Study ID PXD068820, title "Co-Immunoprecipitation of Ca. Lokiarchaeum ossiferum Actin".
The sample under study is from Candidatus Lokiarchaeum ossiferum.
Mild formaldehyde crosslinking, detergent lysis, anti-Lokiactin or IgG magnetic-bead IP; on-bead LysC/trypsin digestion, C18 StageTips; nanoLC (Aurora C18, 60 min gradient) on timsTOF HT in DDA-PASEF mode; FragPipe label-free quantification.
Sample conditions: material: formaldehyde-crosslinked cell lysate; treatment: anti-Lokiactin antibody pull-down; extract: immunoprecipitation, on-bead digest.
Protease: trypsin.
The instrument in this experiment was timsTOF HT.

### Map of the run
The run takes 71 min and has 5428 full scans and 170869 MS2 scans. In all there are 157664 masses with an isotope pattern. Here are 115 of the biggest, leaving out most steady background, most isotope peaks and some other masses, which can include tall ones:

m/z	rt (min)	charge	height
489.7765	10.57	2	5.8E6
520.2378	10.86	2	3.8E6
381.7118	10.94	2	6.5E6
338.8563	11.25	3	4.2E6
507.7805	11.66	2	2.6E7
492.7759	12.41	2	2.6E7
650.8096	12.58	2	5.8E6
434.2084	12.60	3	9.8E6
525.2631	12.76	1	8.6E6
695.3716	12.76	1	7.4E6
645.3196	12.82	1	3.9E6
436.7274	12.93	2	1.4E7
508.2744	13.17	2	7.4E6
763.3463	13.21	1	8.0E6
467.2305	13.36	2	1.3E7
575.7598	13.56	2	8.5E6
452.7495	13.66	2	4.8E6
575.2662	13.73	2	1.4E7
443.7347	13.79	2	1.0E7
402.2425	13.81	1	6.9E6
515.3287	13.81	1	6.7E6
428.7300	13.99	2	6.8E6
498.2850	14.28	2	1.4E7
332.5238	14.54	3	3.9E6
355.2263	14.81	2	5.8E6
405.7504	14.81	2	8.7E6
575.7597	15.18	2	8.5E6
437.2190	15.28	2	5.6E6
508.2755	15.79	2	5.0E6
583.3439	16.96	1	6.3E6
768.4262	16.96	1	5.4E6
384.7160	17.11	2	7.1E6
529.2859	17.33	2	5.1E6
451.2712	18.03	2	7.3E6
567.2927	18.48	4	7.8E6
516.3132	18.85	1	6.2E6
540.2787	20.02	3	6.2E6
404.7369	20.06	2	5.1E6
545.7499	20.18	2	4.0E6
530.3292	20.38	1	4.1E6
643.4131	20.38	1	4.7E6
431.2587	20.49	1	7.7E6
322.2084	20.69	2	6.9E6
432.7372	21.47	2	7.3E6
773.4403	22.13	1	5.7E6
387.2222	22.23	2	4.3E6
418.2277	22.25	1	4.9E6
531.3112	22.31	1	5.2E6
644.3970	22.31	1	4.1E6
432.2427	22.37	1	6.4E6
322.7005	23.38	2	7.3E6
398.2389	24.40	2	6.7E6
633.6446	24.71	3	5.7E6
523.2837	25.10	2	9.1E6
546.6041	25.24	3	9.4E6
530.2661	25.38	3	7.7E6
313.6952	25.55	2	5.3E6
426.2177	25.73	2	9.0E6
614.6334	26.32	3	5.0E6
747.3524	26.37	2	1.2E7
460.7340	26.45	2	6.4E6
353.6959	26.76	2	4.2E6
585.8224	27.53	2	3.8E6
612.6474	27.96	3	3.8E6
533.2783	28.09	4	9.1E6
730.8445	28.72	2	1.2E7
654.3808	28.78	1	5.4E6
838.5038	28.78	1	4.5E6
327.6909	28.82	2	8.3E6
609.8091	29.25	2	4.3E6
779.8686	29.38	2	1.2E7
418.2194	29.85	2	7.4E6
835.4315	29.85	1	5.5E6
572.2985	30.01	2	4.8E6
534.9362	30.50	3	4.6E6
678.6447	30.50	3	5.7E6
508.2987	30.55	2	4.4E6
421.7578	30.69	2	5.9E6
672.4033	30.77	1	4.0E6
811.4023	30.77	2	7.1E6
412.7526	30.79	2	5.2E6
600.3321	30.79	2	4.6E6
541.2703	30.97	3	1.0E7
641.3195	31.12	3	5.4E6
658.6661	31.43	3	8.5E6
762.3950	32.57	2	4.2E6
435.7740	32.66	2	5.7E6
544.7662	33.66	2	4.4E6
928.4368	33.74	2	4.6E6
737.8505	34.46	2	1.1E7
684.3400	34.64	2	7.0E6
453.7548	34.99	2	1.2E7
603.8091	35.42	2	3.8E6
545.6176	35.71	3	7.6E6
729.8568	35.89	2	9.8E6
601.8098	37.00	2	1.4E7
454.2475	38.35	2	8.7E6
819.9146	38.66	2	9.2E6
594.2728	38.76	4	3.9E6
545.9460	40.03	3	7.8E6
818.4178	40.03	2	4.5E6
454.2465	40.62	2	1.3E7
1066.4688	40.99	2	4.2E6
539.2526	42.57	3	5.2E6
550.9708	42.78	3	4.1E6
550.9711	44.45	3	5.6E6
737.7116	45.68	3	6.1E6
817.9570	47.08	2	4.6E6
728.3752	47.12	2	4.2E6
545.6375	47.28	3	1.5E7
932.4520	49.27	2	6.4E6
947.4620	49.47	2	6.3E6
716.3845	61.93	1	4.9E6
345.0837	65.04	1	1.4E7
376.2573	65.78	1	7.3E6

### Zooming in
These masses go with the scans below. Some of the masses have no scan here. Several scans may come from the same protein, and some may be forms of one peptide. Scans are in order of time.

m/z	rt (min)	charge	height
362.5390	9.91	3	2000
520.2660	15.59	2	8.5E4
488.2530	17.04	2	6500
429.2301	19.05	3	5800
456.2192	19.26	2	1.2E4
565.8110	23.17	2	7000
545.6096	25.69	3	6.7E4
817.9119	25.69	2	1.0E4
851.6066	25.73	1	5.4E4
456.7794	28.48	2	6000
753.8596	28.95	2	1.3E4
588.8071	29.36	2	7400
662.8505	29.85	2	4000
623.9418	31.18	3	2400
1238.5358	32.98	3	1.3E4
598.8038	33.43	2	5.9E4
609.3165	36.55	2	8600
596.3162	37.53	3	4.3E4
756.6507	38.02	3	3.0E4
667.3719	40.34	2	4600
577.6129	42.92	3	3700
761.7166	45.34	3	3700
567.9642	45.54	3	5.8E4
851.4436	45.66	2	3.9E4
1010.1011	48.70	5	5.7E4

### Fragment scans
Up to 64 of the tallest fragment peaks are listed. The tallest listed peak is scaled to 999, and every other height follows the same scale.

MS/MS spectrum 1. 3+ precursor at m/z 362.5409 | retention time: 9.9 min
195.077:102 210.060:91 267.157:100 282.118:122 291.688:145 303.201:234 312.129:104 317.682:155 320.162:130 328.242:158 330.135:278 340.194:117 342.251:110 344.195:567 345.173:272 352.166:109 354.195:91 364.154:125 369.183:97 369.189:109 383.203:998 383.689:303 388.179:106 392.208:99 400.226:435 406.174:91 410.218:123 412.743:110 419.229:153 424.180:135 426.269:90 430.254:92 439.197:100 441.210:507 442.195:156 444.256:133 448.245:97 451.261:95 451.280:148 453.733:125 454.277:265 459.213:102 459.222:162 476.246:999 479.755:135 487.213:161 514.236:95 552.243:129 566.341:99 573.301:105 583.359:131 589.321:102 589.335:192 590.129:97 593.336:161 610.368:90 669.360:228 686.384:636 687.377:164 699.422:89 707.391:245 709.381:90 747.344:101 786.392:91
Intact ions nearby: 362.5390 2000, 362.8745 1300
Peak identities:
ion	m/z
y3-H2O	344.20
y3-NH3	345.17
b6-NH3 2+	354.20
internal-RDP	369.19
b3-NH3	383.20
y7-H2O 2+	392.21
b3	400.23
y4-NH3	459.22
y4	476.25
y5	589.34
b5-NH3	593.34
b5	610.37
y6-NH3	669.36
y6	686.38
b6-NH3	707.39
Proposed peptide: KRDPINQSK
ID confidence: moderate

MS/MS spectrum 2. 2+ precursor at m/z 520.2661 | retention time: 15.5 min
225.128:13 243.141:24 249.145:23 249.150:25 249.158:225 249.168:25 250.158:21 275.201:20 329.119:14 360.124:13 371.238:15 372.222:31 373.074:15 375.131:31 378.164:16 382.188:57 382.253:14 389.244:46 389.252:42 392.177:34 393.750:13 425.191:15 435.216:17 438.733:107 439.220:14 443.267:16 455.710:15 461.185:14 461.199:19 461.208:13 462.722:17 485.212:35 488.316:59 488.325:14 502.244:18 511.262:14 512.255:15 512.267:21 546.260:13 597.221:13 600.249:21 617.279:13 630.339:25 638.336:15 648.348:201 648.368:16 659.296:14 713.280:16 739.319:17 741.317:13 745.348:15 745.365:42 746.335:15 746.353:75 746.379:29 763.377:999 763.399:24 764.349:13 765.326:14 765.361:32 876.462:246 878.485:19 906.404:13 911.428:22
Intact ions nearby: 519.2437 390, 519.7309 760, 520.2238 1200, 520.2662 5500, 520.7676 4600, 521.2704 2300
Peak identities:
ion	m/z
a2	249.16
y3-H2O	371.24
y3-NH3	372.22
internal-DC[+57.0215]V	375.13
y6 2+	382.19
y3	389.25
b3	392.18
y7 2+	438.73
y4	488.32
internal-C[+57.0215]VNK	502.24
parent-H2O 2+	511.26
y5	648.35
y6-H2O	745.37
y6-NH3	746.35
y6	763.38
b6	765.33
y7	876.46
Proposed peptide: YIDC[+57.0215]VNKK
ID confidence: very high

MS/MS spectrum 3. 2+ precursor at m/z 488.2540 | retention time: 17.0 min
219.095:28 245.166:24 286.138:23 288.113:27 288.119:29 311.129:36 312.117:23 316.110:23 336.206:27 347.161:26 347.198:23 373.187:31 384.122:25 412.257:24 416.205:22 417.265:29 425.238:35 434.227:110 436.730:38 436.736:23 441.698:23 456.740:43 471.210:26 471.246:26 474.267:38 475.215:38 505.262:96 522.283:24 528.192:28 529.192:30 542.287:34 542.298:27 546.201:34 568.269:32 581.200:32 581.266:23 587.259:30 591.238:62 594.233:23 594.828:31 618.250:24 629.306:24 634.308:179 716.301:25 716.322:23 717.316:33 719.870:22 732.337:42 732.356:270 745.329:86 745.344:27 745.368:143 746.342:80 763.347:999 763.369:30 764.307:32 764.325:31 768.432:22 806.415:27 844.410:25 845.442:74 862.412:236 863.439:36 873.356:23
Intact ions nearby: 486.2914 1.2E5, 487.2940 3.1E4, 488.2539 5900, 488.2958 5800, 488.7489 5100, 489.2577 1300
Peak identities:
ion	m/z
internal-EAS	288.12
y3	347.20
y4	434.23
b4	471.25
y5	505.26
b5	542.29
b6	629.31
y6	634.31
y7-H2O	745.33
y7	763.35
y8-H2O	844.41
y8	862.41
Proposed peptide: LVEEASEAK
ID confidence: very high

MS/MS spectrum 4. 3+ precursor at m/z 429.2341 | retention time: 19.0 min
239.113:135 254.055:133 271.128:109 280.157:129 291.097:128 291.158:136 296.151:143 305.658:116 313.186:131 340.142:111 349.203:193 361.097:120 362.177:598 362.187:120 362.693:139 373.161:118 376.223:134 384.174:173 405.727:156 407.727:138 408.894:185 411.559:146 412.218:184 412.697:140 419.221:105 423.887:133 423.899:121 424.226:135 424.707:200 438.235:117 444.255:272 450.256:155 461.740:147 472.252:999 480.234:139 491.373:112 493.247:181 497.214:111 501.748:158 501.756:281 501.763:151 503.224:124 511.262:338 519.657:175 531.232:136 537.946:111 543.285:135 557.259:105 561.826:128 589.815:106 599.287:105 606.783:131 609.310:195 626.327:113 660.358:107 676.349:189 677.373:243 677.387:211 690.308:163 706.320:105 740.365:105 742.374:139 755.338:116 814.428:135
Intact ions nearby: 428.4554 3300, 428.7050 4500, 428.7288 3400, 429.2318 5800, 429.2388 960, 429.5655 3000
Peak identities:
ion	m/z
b5-H2O 2+	296.15
y3	349.20
b6 2+	362.18
y7 2+	407.73
a4	444.26
y4	450.26
b4	472.25
b9-NH3 2+	511.26
b5	609.31
y6-NH3	660.36
y6	677.39
b6-NH3	706.32
y7	814.43
Proposed peptide: RDSLHNLTTTK
ID confidence: very high

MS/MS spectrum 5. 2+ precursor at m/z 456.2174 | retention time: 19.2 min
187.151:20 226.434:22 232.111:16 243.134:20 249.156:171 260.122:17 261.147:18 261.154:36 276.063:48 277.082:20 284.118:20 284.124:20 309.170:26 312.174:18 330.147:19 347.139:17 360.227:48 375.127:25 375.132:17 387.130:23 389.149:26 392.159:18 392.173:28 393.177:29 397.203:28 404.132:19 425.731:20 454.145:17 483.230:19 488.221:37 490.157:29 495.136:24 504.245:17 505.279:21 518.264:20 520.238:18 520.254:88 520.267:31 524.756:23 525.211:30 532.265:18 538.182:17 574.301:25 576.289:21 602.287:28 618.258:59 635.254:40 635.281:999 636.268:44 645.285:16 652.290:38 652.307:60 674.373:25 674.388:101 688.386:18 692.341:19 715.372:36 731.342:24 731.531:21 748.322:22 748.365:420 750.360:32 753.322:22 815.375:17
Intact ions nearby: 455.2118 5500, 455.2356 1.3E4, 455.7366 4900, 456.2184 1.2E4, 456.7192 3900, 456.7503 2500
Relative to scan 2, this peptide measures about 128.10 Da lighter. Moved by the same mass: that scan's y3 to 261.15 (y2 here), y4 to 360.23 (y3 here), y5 to 520.25 (y4 here), y6 to 635.28 (y5 here), y7 to 748.37 (y6 here).
Peak identities:
ion	m/z
y2	261.15
internal-DC[+57.0215]	276.06
y3	360.23
internal-DC[+57.0215]V	375.13
internal-IDC[+57.0215]	389.15
y4	520.25
y5-NH3	618.26
y5	635.28
y6-NH3	731.34
y6	748.37
Proposed peptide: YIDC[+57.0215]VNK
ID confidence: very high

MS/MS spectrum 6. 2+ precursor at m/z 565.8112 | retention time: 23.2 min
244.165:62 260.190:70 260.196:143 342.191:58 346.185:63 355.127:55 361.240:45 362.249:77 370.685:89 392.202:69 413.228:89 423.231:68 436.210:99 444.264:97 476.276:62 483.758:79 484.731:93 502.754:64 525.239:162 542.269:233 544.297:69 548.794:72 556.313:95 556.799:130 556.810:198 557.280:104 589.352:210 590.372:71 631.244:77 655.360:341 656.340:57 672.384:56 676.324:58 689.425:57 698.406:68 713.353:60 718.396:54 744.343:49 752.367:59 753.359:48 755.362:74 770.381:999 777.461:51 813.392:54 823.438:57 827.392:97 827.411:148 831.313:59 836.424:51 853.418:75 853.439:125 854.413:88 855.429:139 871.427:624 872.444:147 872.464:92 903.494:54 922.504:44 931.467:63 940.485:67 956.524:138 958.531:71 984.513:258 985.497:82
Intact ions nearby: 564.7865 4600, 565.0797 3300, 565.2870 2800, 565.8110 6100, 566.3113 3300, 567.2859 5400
Peak identities:
ion	m/z
y2	260.20
b3	342.19
y3	361.24
b4	413.23
b8 2+	436.21
y4	476.28
b9-H2O 2+	483.76
b5-NH3	525.24
b5	542.27
parent-H2O 2+	556.81
y5	589.35
b6	655.36
y6	718.40
b7-H2O	752.37
b7-NH3	753.36
b7	770.38
b8-H2O	853.42
b8-NH3	854.41
b8	871.43
y8	903.49
y9-H2O	956.52
b9	984.51
Proposed peptide: RANAELDTLK
ID confidence: very high

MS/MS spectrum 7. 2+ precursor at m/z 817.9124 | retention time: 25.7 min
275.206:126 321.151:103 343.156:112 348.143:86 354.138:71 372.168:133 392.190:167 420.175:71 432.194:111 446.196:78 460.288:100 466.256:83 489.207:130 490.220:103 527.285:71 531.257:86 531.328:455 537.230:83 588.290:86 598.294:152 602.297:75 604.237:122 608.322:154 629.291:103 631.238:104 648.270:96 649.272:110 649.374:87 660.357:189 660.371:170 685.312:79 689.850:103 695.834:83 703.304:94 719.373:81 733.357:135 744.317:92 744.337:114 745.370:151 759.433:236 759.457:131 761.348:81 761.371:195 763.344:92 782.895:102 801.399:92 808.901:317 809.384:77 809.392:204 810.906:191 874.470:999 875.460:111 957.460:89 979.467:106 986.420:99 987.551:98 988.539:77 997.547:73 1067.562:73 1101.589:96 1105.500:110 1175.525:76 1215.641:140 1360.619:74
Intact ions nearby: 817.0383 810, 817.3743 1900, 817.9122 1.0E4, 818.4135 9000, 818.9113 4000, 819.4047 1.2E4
Peak identities:
ion	m/z
y2	275.21
y4	460.29
y5	531.33
y11 2+	608.32
b7-NH3	631.24
b7	648.27
y6	660.37
y12 2+	689.85
b8-NH3	744.34
y14-NH3 2+	745.37
y7	759.43
b8	761.35
parent-H2O 2+	808.90
parent-NH3 2+	809.39
y8	874.47
b10-H2O	957.46
y9	987.55
y10	1101.59
b12	1175.53
y11	1215.64
b14	1360.62
Proposed peptide: AGAGYNNIDVEAANKK
ID confidence: very high

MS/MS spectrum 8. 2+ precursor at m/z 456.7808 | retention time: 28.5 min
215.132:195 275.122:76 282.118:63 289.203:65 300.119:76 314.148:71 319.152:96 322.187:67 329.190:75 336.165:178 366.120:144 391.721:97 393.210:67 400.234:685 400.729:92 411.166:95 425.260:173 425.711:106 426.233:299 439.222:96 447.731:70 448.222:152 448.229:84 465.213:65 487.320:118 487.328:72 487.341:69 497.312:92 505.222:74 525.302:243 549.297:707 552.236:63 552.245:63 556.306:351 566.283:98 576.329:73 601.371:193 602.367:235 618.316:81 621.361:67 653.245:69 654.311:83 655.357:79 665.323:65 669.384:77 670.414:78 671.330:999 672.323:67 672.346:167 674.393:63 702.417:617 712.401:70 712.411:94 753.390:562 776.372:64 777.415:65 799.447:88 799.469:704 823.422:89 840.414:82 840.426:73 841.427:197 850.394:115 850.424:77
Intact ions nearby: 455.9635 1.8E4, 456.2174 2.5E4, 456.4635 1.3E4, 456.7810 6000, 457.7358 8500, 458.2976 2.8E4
Peak identities:
ion	m/z
y7-NH3 2+	391.72
y7 2+	400.23
b4	426.23
y4	487.32
internal-PTNLV	525.30
y5	601.37
b6-NH3	621.36
y6	702.42
y7	799.47
Proposed peptide: IPTNLVQK
ID confidence: high

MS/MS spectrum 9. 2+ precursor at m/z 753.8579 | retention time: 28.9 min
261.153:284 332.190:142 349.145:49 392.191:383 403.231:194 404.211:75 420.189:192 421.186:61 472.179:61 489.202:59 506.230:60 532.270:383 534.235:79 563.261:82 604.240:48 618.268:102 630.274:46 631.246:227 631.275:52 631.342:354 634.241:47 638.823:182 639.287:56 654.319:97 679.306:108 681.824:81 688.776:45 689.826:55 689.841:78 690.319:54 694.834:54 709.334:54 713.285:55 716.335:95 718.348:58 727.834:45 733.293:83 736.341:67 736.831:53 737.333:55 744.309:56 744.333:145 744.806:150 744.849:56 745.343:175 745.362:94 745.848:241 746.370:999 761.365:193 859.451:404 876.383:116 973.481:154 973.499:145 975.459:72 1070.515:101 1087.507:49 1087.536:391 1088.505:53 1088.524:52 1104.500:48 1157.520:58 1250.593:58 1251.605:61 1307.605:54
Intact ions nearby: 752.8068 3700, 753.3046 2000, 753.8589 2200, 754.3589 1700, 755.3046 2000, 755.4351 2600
Compared with scan 7, this peptide measures about 128.11 Da lighter. Recurring here: scan 7's b8. Shifted by that mass: scan 7's y6 to 532.27 (y5 here), y8 to 746.37 (y7 here), y9 to 859.45 (y8 here), y10 to 973.50 (y9 here), y11 to 1087.54 (y10 here).
Peak identities:
ion	m/z
y2	261.15
y3	332.19
a5	392.19
y4	403.23
b5	420.19
y5	532.27
b6	534.24
b7-H2O	630.27
b7-NH3	631.25
y6	631.34
y12 2+	654.32
y13 2+	689.83
y14-H2O 2+	709.33
y14 2+	718.35
b8-NH3	744.33
parent-H2O 2+	744.85
parent-NH3 2+	745.34
parent-NH3 2+ isotope	745.85
y7	746.37
b8	761.37
y8	859.45
b9	876.38
y9	973.50
b10	975.46
y10-NH3	1070.52
y10	1087.54
b11	1104.50
b12-H2O	1157.52
y11	1250.59
y11 isotope	1251.61
y12	1307.61
Proposed peptide: AGAGYNNIDVEAANK
ID confidence: very high

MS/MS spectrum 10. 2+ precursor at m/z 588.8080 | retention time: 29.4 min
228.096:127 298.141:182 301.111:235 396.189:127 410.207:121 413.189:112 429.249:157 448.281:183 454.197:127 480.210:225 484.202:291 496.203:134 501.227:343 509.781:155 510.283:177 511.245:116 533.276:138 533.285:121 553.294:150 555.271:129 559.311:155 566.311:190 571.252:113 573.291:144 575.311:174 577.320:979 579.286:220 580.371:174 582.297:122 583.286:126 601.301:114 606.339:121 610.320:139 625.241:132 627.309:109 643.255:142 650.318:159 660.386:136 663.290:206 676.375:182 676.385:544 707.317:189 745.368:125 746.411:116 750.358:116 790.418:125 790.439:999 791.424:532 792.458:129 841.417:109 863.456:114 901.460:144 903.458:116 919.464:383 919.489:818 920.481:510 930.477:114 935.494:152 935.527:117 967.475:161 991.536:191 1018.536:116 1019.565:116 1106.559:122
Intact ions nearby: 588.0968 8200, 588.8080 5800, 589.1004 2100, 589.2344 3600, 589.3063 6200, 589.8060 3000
Peak identities:
ion	m/z
y4	448.28
b5-NH3	484.20
b5	501.23
y9 2+	509.78
y9 2+ isotope	510.28
y10 2+	553.29
y5-H2O	559.31
y5	577.32
b6-H2O	582.30
y6	676.39
y7	790.44
y8-H2O	901.46
y8	919.46
y9	1018.54
Proposed peptide: ASVENVESTIK
ID confidence: very high

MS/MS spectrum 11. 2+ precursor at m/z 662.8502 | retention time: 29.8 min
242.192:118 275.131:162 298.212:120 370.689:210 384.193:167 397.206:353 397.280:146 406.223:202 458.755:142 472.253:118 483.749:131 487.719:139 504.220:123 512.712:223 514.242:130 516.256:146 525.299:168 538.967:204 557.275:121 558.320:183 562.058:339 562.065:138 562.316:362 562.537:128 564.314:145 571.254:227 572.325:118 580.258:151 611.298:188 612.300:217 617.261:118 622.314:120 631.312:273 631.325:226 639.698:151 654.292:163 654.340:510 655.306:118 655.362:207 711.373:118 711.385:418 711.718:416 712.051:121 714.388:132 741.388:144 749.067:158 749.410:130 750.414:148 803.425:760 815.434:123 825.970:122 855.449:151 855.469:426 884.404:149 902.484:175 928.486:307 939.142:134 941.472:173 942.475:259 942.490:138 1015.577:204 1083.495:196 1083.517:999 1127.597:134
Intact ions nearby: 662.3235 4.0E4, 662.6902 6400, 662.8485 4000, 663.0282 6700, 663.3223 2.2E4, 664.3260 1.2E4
Peak identities:
ion	m/z
y3	397.21
y5	611.30
parent-NH3 2+	654.34
b7	714.39
y7	884.40
b9	928.49
y10	1083.52
Proposed peptide: KIAGAC[+57.0215]IDVYSK
ID confidence: high

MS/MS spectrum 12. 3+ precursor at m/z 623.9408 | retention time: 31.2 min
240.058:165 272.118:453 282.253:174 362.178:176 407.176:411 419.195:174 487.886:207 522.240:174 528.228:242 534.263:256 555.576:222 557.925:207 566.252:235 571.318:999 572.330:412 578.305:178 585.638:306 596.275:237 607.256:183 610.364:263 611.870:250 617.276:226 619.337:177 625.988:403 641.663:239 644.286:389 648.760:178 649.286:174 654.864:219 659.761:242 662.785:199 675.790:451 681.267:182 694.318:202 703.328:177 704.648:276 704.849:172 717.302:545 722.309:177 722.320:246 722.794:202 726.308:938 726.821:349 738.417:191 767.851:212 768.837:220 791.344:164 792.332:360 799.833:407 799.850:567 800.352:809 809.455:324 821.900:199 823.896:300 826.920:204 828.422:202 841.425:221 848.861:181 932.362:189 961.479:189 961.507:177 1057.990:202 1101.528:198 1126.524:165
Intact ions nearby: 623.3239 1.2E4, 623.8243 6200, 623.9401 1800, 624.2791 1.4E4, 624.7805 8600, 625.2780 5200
Peak identities:
ion	m/z
y3	407.18
b4	419.20
y11 2+	675.79
y12-CH4SO 2+	694.32
y12-H2O 2+	717.30
y12 2+	726.31
y13-CH4SO 2+	767.85
y13-NH3 2+	791.34
y13 2+	799.85
y13 2+ isotope	800.35
b15-H2O 2+	848.86
Proposed peptide: GDVFTC[+57.0215]SVM[+15.9949]HEALHNH
ID confidence: low

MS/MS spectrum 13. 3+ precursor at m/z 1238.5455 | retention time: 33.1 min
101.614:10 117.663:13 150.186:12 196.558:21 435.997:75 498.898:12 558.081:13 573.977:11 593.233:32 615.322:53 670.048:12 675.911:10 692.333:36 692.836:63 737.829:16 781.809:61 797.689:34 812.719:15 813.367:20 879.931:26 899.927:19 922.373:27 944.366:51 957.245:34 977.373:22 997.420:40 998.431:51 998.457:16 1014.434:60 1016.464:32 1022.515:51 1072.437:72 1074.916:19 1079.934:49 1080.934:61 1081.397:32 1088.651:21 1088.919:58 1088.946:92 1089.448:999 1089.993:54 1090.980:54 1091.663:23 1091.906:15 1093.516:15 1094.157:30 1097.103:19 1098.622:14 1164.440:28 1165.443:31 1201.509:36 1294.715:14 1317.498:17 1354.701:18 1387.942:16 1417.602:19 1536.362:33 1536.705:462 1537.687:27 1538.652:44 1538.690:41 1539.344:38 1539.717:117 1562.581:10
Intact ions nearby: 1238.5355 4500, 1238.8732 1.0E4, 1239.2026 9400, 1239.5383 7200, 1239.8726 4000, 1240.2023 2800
Peak identities: none made
Proposed peptide: unassigned

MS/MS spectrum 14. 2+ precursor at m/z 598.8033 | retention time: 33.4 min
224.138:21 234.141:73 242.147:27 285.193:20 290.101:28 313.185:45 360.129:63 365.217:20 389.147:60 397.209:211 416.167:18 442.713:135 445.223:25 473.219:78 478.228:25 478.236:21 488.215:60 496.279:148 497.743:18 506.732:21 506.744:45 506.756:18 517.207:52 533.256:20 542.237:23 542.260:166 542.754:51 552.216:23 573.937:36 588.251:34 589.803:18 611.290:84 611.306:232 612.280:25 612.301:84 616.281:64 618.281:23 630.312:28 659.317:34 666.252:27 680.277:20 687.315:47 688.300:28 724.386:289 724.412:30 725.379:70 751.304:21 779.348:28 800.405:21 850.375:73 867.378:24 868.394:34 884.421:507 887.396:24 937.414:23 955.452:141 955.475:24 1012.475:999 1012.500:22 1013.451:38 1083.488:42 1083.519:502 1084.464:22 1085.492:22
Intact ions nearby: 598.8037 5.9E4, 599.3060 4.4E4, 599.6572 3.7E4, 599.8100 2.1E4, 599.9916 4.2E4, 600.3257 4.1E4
Relative to scan 11, this peptide measures about 128.09 Da lighter. Recurring here: that scan's y3, y5, y7 and y10. Shifted by that mass: scan 11's b9 to 800.41 (b8 here).
Peak identities:
ion	m/z
b3-H2O	224.14
y2	234.14
b3	242.15
a4	285.19
b4	313.19
internal-C[+57.0215]ID	389.15
y3	397.21
y7 2+	442.71
a5	445.22
b5	473.22
y8 2+	478.23
internal-C[+57.0215]IDV	488.22
y4	496.28
y9-H2O 2+	497.74
y9 2+	506.74
y10-H2O 2+	533.26
y10 2+	542.26
parent-H2O 2+	589.80
y5	611.31
y6	724.39
b8	800.41
y7-NH3	867.38
y7	884.42
y8	955.45
y9	1012.48
y10	1083.52
Proposed peptide: IAGAC[+57.0215]IDVYSK
ID confidence: very high

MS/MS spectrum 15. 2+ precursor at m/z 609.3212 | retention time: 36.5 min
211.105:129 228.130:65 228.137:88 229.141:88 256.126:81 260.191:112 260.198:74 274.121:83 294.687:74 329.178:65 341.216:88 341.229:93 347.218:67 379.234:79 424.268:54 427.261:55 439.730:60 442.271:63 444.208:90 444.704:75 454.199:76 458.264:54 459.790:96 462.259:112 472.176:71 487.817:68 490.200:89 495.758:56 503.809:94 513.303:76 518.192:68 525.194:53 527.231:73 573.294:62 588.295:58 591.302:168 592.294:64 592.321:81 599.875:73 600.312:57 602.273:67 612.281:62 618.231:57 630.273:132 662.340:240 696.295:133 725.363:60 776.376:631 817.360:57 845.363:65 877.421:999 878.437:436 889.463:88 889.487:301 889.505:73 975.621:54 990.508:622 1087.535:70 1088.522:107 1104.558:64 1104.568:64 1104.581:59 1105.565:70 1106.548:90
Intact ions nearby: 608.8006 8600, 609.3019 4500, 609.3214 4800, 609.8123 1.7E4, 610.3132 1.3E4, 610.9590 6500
Peak identities:
ion	m/z
b2-NH3	211.11
b2	228.14
y2	260.20
b3	341.22
b4	442.27
y4	462.26
y9 2+	495.76
y5-H2O	573.29
y5	591.30
parent-H2O 2+	600.31
y6	662.34
y7	776.38
y8	877.42
y9	990.51
y10-NH3	1087.54
y10	1104.56
y10 isotope	1105.57
Proposed peptide: LNLTNAESDLK
ID confidence: very high

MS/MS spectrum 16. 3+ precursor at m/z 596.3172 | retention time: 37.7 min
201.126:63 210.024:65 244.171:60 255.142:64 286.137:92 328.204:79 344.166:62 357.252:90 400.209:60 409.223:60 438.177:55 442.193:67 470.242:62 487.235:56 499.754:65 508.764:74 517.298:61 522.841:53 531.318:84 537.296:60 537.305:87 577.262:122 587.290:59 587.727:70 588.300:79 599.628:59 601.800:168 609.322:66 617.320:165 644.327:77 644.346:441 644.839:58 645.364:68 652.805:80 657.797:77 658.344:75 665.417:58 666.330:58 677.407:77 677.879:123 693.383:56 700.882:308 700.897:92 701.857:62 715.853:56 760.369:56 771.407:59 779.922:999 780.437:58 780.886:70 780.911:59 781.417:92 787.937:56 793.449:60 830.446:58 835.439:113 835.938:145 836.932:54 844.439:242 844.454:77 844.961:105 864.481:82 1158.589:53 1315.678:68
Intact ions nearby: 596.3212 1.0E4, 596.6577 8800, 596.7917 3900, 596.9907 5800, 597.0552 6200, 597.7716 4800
Peak identities:
ion	m/z
a2	201.13
y3	357.25
y12 2+	644.35
y13 2+	700.88
b14 2+	715.85
y15-NH3 2+	771.41
y15 2+	779.92
y7	793.45
y16-H2O 2+	835.44
y16-NH3 2+	835.94
y16 2+	844.44
y8	864.48
Proposed peptide: VESALSQAHAELGHLPK
ID confidence: high

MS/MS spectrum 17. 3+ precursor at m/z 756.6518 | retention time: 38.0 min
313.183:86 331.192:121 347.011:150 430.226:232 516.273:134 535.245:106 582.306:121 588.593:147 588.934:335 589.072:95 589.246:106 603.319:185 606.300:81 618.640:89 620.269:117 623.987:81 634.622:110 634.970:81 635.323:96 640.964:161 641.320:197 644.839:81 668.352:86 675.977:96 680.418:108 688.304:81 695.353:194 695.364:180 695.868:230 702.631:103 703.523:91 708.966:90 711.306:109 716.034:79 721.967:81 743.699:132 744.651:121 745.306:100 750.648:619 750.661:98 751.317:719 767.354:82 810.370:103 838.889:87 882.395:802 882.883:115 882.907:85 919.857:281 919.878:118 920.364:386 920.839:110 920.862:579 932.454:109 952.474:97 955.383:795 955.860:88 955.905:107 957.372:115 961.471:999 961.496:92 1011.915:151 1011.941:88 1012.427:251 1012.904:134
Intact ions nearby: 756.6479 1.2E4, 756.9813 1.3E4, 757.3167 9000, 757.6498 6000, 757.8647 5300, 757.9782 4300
Peak identities: none made
Proposed peptide: unidentified

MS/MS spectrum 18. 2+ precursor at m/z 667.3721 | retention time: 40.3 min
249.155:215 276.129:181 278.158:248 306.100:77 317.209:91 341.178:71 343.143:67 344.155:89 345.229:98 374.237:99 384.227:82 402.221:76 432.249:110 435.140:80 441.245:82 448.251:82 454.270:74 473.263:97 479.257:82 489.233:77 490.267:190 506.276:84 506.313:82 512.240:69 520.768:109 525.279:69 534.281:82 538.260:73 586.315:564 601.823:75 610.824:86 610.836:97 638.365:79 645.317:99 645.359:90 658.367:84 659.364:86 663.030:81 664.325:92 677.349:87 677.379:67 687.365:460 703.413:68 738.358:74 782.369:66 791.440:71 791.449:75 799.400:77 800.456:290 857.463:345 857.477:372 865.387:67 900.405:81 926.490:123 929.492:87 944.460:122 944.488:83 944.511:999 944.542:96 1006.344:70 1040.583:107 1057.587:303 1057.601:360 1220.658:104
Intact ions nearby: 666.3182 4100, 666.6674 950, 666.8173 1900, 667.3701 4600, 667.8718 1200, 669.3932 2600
Peak identities: none made
Proposed peptide: unassigned

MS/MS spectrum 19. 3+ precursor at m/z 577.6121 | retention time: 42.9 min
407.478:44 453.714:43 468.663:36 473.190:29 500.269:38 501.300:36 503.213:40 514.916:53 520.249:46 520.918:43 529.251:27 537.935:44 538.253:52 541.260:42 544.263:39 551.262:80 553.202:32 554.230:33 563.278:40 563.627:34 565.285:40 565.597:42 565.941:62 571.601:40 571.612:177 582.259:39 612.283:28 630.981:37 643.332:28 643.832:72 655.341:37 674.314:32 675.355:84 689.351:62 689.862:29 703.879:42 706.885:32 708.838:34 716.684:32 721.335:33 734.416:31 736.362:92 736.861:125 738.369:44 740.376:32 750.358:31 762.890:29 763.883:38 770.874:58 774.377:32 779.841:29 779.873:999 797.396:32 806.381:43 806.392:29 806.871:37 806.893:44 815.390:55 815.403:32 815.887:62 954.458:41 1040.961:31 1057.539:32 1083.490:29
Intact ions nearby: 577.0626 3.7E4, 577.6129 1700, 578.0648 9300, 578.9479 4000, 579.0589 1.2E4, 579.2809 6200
Peak identities:
ion	m/z
b6-H2O	541.26
parent-H2O 3+	571.61
y11 2+	643.33
y6	734.42
y13 2+	736.36
y13 2+ isotope	736.86
y14-H2O 2+	770.87
y14 2+	779.87
y15-H2O 2+	806.39
y15-NH3 2+	806.87
y15-H2O 2+ isotope	806.89
y15 2+	815.39
y15 2+ isotope	815.89
y9	1057.54
Proposed peptide: TASGEIDHDATELLMK
ID confidence: high

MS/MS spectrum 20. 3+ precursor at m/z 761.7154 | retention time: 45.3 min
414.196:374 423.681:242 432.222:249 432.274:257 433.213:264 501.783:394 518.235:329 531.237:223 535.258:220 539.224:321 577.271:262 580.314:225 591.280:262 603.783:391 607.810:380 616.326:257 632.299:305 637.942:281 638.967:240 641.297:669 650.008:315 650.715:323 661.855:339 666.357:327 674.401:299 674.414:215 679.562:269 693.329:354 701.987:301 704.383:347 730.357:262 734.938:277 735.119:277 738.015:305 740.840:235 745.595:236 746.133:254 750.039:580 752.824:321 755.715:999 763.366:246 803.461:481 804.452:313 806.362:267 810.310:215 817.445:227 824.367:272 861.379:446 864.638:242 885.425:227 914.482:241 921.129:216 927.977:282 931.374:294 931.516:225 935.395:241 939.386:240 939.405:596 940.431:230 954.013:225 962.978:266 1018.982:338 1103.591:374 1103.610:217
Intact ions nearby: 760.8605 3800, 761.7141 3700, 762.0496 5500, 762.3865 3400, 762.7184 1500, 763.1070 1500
Peak identities:
ion	m/z
y4	432.27
y9 2+	501.78
b9-NH3 2+	518.24
y11-NH3 2+	607.81
y11 2+	616.33
b11-H2O 2+	632.30
b11 2+	641.30
y6	674.41
b6	693.33
b13 2+	740.84
parent-H2O 3+	755.72
y7	803.46
b7-H2O	806.36
b7	824.37
b15-NH3 2+	861.38
y8-NH3	914.48
y8	931.52
b8	939.41
y10	1103.59
Proposed peptide: VHQQAEMDLQTAQEELALTK
ID confidence: very high

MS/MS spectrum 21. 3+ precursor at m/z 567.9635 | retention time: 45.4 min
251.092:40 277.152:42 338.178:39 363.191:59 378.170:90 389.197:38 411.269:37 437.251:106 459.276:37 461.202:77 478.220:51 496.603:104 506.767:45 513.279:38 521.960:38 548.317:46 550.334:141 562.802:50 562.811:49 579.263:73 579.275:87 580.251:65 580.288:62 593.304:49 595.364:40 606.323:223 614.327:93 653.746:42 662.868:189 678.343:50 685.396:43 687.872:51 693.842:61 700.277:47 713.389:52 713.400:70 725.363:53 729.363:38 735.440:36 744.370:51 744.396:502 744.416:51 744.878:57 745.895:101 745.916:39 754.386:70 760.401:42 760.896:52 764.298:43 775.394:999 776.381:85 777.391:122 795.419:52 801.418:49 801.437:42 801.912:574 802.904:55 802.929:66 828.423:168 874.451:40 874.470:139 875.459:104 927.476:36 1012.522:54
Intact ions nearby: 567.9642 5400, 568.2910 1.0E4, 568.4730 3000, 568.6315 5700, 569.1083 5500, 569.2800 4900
Peak identities:
ion	m/z
b3	378.17
internal-SLHV	437.25
y4-NH3	461.20
y4	478.22
y13 3+	496.60
y10 2+	562.81
y5	579.28
y11 2+	606.32
y12 2+	662.87
y6	678.34
y13 2+	744.40
y7	775.39
y14 2+	801.91
b7	828.42
y8	874.47
Proposed peptide: VDYLSLHVPVTDSTR
ID confidence: very high

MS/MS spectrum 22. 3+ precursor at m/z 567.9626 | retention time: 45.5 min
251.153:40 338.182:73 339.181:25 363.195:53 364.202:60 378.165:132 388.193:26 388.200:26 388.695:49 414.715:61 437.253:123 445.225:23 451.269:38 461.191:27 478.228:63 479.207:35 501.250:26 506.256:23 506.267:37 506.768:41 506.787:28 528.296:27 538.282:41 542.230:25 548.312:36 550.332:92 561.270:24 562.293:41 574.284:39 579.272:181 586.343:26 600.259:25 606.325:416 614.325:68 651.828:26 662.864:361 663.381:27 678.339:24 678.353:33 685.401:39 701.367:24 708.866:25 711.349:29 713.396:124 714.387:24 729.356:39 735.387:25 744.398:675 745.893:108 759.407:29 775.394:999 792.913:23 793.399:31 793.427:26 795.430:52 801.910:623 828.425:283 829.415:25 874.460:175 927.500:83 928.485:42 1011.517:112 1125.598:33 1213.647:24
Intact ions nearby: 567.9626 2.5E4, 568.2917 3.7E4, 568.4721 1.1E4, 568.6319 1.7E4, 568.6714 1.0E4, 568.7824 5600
Same precursor as scan 21 and at about the same time. The peaks in common include that scan's y5, y6, y7, y8, y11 2+, y12 2+, y13 2+ and y14 2+.
Peak identities:
ion	m/z
internal-SLH	338.18
y3	363.20
b3	378.17
y7 2+	388.20
b7 2+	414.72
internal-SLHV	437.25
internal-LSLH	451.27
y4	478.23
y9 2+	506.27
y9 2+ isotope	506.77
y5-H2O	561.27
parent-NH3 3+	562.29
y5	579.27
y11 2+	606.33
y12 2+	662.86
y6	678.34
y13-H2O 2+	735.39
y13 2+	744.40
y7	775.39
y14-H2O 2+	792.91
y14-NH3 2+	793.40
y14 2+	801.91
b7	828.43
y8	874.46
b8	927.50
y9	1011.52
Proposed peptide: VDYLSLHVPVTDSTR
ID confidence: very high

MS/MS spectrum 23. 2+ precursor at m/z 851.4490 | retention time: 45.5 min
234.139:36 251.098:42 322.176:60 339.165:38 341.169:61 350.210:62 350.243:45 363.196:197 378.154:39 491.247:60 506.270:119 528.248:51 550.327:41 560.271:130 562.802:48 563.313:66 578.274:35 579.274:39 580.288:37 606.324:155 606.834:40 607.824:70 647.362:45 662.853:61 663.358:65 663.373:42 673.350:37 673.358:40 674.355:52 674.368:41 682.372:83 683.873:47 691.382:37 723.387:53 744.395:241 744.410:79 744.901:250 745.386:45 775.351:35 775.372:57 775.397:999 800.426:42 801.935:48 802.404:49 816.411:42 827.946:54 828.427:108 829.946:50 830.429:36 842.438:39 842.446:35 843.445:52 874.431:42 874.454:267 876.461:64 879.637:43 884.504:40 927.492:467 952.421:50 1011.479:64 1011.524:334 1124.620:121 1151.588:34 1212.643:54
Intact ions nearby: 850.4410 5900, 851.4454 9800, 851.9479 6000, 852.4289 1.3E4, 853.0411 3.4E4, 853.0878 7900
Same neutral mass as scan 21, at another charge and at about the same time. Recurring here: scan 21's b7, y5, y7, y8, y10 2+, y11 2+, y12 2+ and y13 2+.
Peak identities:
ion	m/z
y3	363.20
b4	491.25
y9 2+	506.27
b5-H2O	560.27
y10 2+	562.80
b5	578.27
y5	579.27
y11 2+	606.32
y12 2+	662.85
y12 2+ isotope	663.36
b6-H2O	673.36
y13 2+	744.40
y13 2+ isotope	744.90
y7	775.40
a7	800.43
b7	828.43
parent-H2O 2+	842.44
y8	874.45
b8	927.49
y9	1011.52
y10	1124.62
Proposed peptide: VDYLSLHVPVTDSTR
ID confidence: very high

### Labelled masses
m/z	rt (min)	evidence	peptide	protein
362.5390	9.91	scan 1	KRDPINQSK (uncertain)	Chromosome partition protein Smc (A0ABY6HPT7), if the peptide is right
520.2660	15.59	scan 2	YIDC[+57.0215]VNKK	Glyoxylate reductase (A0ABY6HQJ2)
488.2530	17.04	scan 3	LVEEASEAK	Chromosome partition protein Smc (A0ABY6HPT7)
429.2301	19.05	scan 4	RDSLHNLTTTK	Chromosome partition protein Smc (A0ABY6HPT7)
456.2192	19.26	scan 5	YIDC[+57.0215]VNK	Glyoxylate reductase (A0ABY6HQJ2)
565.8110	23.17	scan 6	RANAELDTLK	Chromosome partition protein Smc (A0ABY6HPT7)
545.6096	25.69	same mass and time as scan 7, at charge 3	AGAGYNNIDVEAANKK	Glyoxylate reductase (A0ABY6HQJ2)
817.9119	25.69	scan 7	AGAGYNNIDVEAANKK	Glyoxylate reductase (A0ABY6HQJ2)
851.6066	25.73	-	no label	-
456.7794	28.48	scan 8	IPTNLVQK	Metal-dependent carboxypeptidase (A0ABY6HTE0)
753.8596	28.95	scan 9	AGAGYNNIDVEAANK	Glyoxylate reductase (A0ABY6HQJ2)
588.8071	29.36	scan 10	ASVENVESTIK	Chromosome partition protein Smc (A0ABY6HPT7)
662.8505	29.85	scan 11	KIAGAC[+57.0215]IDVYSK	Glyoxylate reductase (A0ABY6HQJ2)
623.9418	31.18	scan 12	GDVFTC[+57.0215]SVM[+15.9949]HEALHNH (uncertain)	-
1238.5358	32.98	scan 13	no label	-
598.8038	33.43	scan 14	IAGAC[+57.0215]IDVYSK	Glyoxylate reductase (A0ABY6HQJ2)
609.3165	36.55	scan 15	LNLTNAESDLK	Chromosome partition protein Smc (A0ABY6HPT7)
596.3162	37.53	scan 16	VESALSQAHAELGHLPK	Adenylosuccinate lyase (A0ABY6HW12)
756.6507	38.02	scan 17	no label	-
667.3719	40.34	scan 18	no label	-
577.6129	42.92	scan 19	TASGEIDHDATELLMK	Chromosome partition protein Smc (A0ABY6HPT7)
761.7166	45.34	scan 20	VHQQAEMDLQTAQEELALTK	Chromosome partition protein Smc (A0ABY6HPT7)
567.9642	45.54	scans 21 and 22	VDYLSLHVPVTDSTR	Glyoxylate reductase (A0ABY6HQJ2)
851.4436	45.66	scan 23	VDYLSLHVPVTDSTR	Glyoxylate reductase (A0ABY6HQJ2)
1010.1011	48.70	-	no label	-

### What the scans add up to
- Scans 2, 5, 7, 9, 11, 14, 21, 22 and 23: 7 peptides of Glyoxylate reductase (NEF87_002044, A0ABY6HQJ2). These scans cover residues 75-90, 200-214, 253-264 and 314-321 of its 325 residues.
- Scans 3, 4, 6, 10, 15, 19 and 20: 7 peptides of Chromosome partition protein Smc (NEF87_001192, A0ABY6HPT7). These scans cover residues 712-727, 778-788, 856-875, 966-975, 982-992, 1080-1088 and 1114-1124 of its 1260 residues. Scan 1 may belong here too.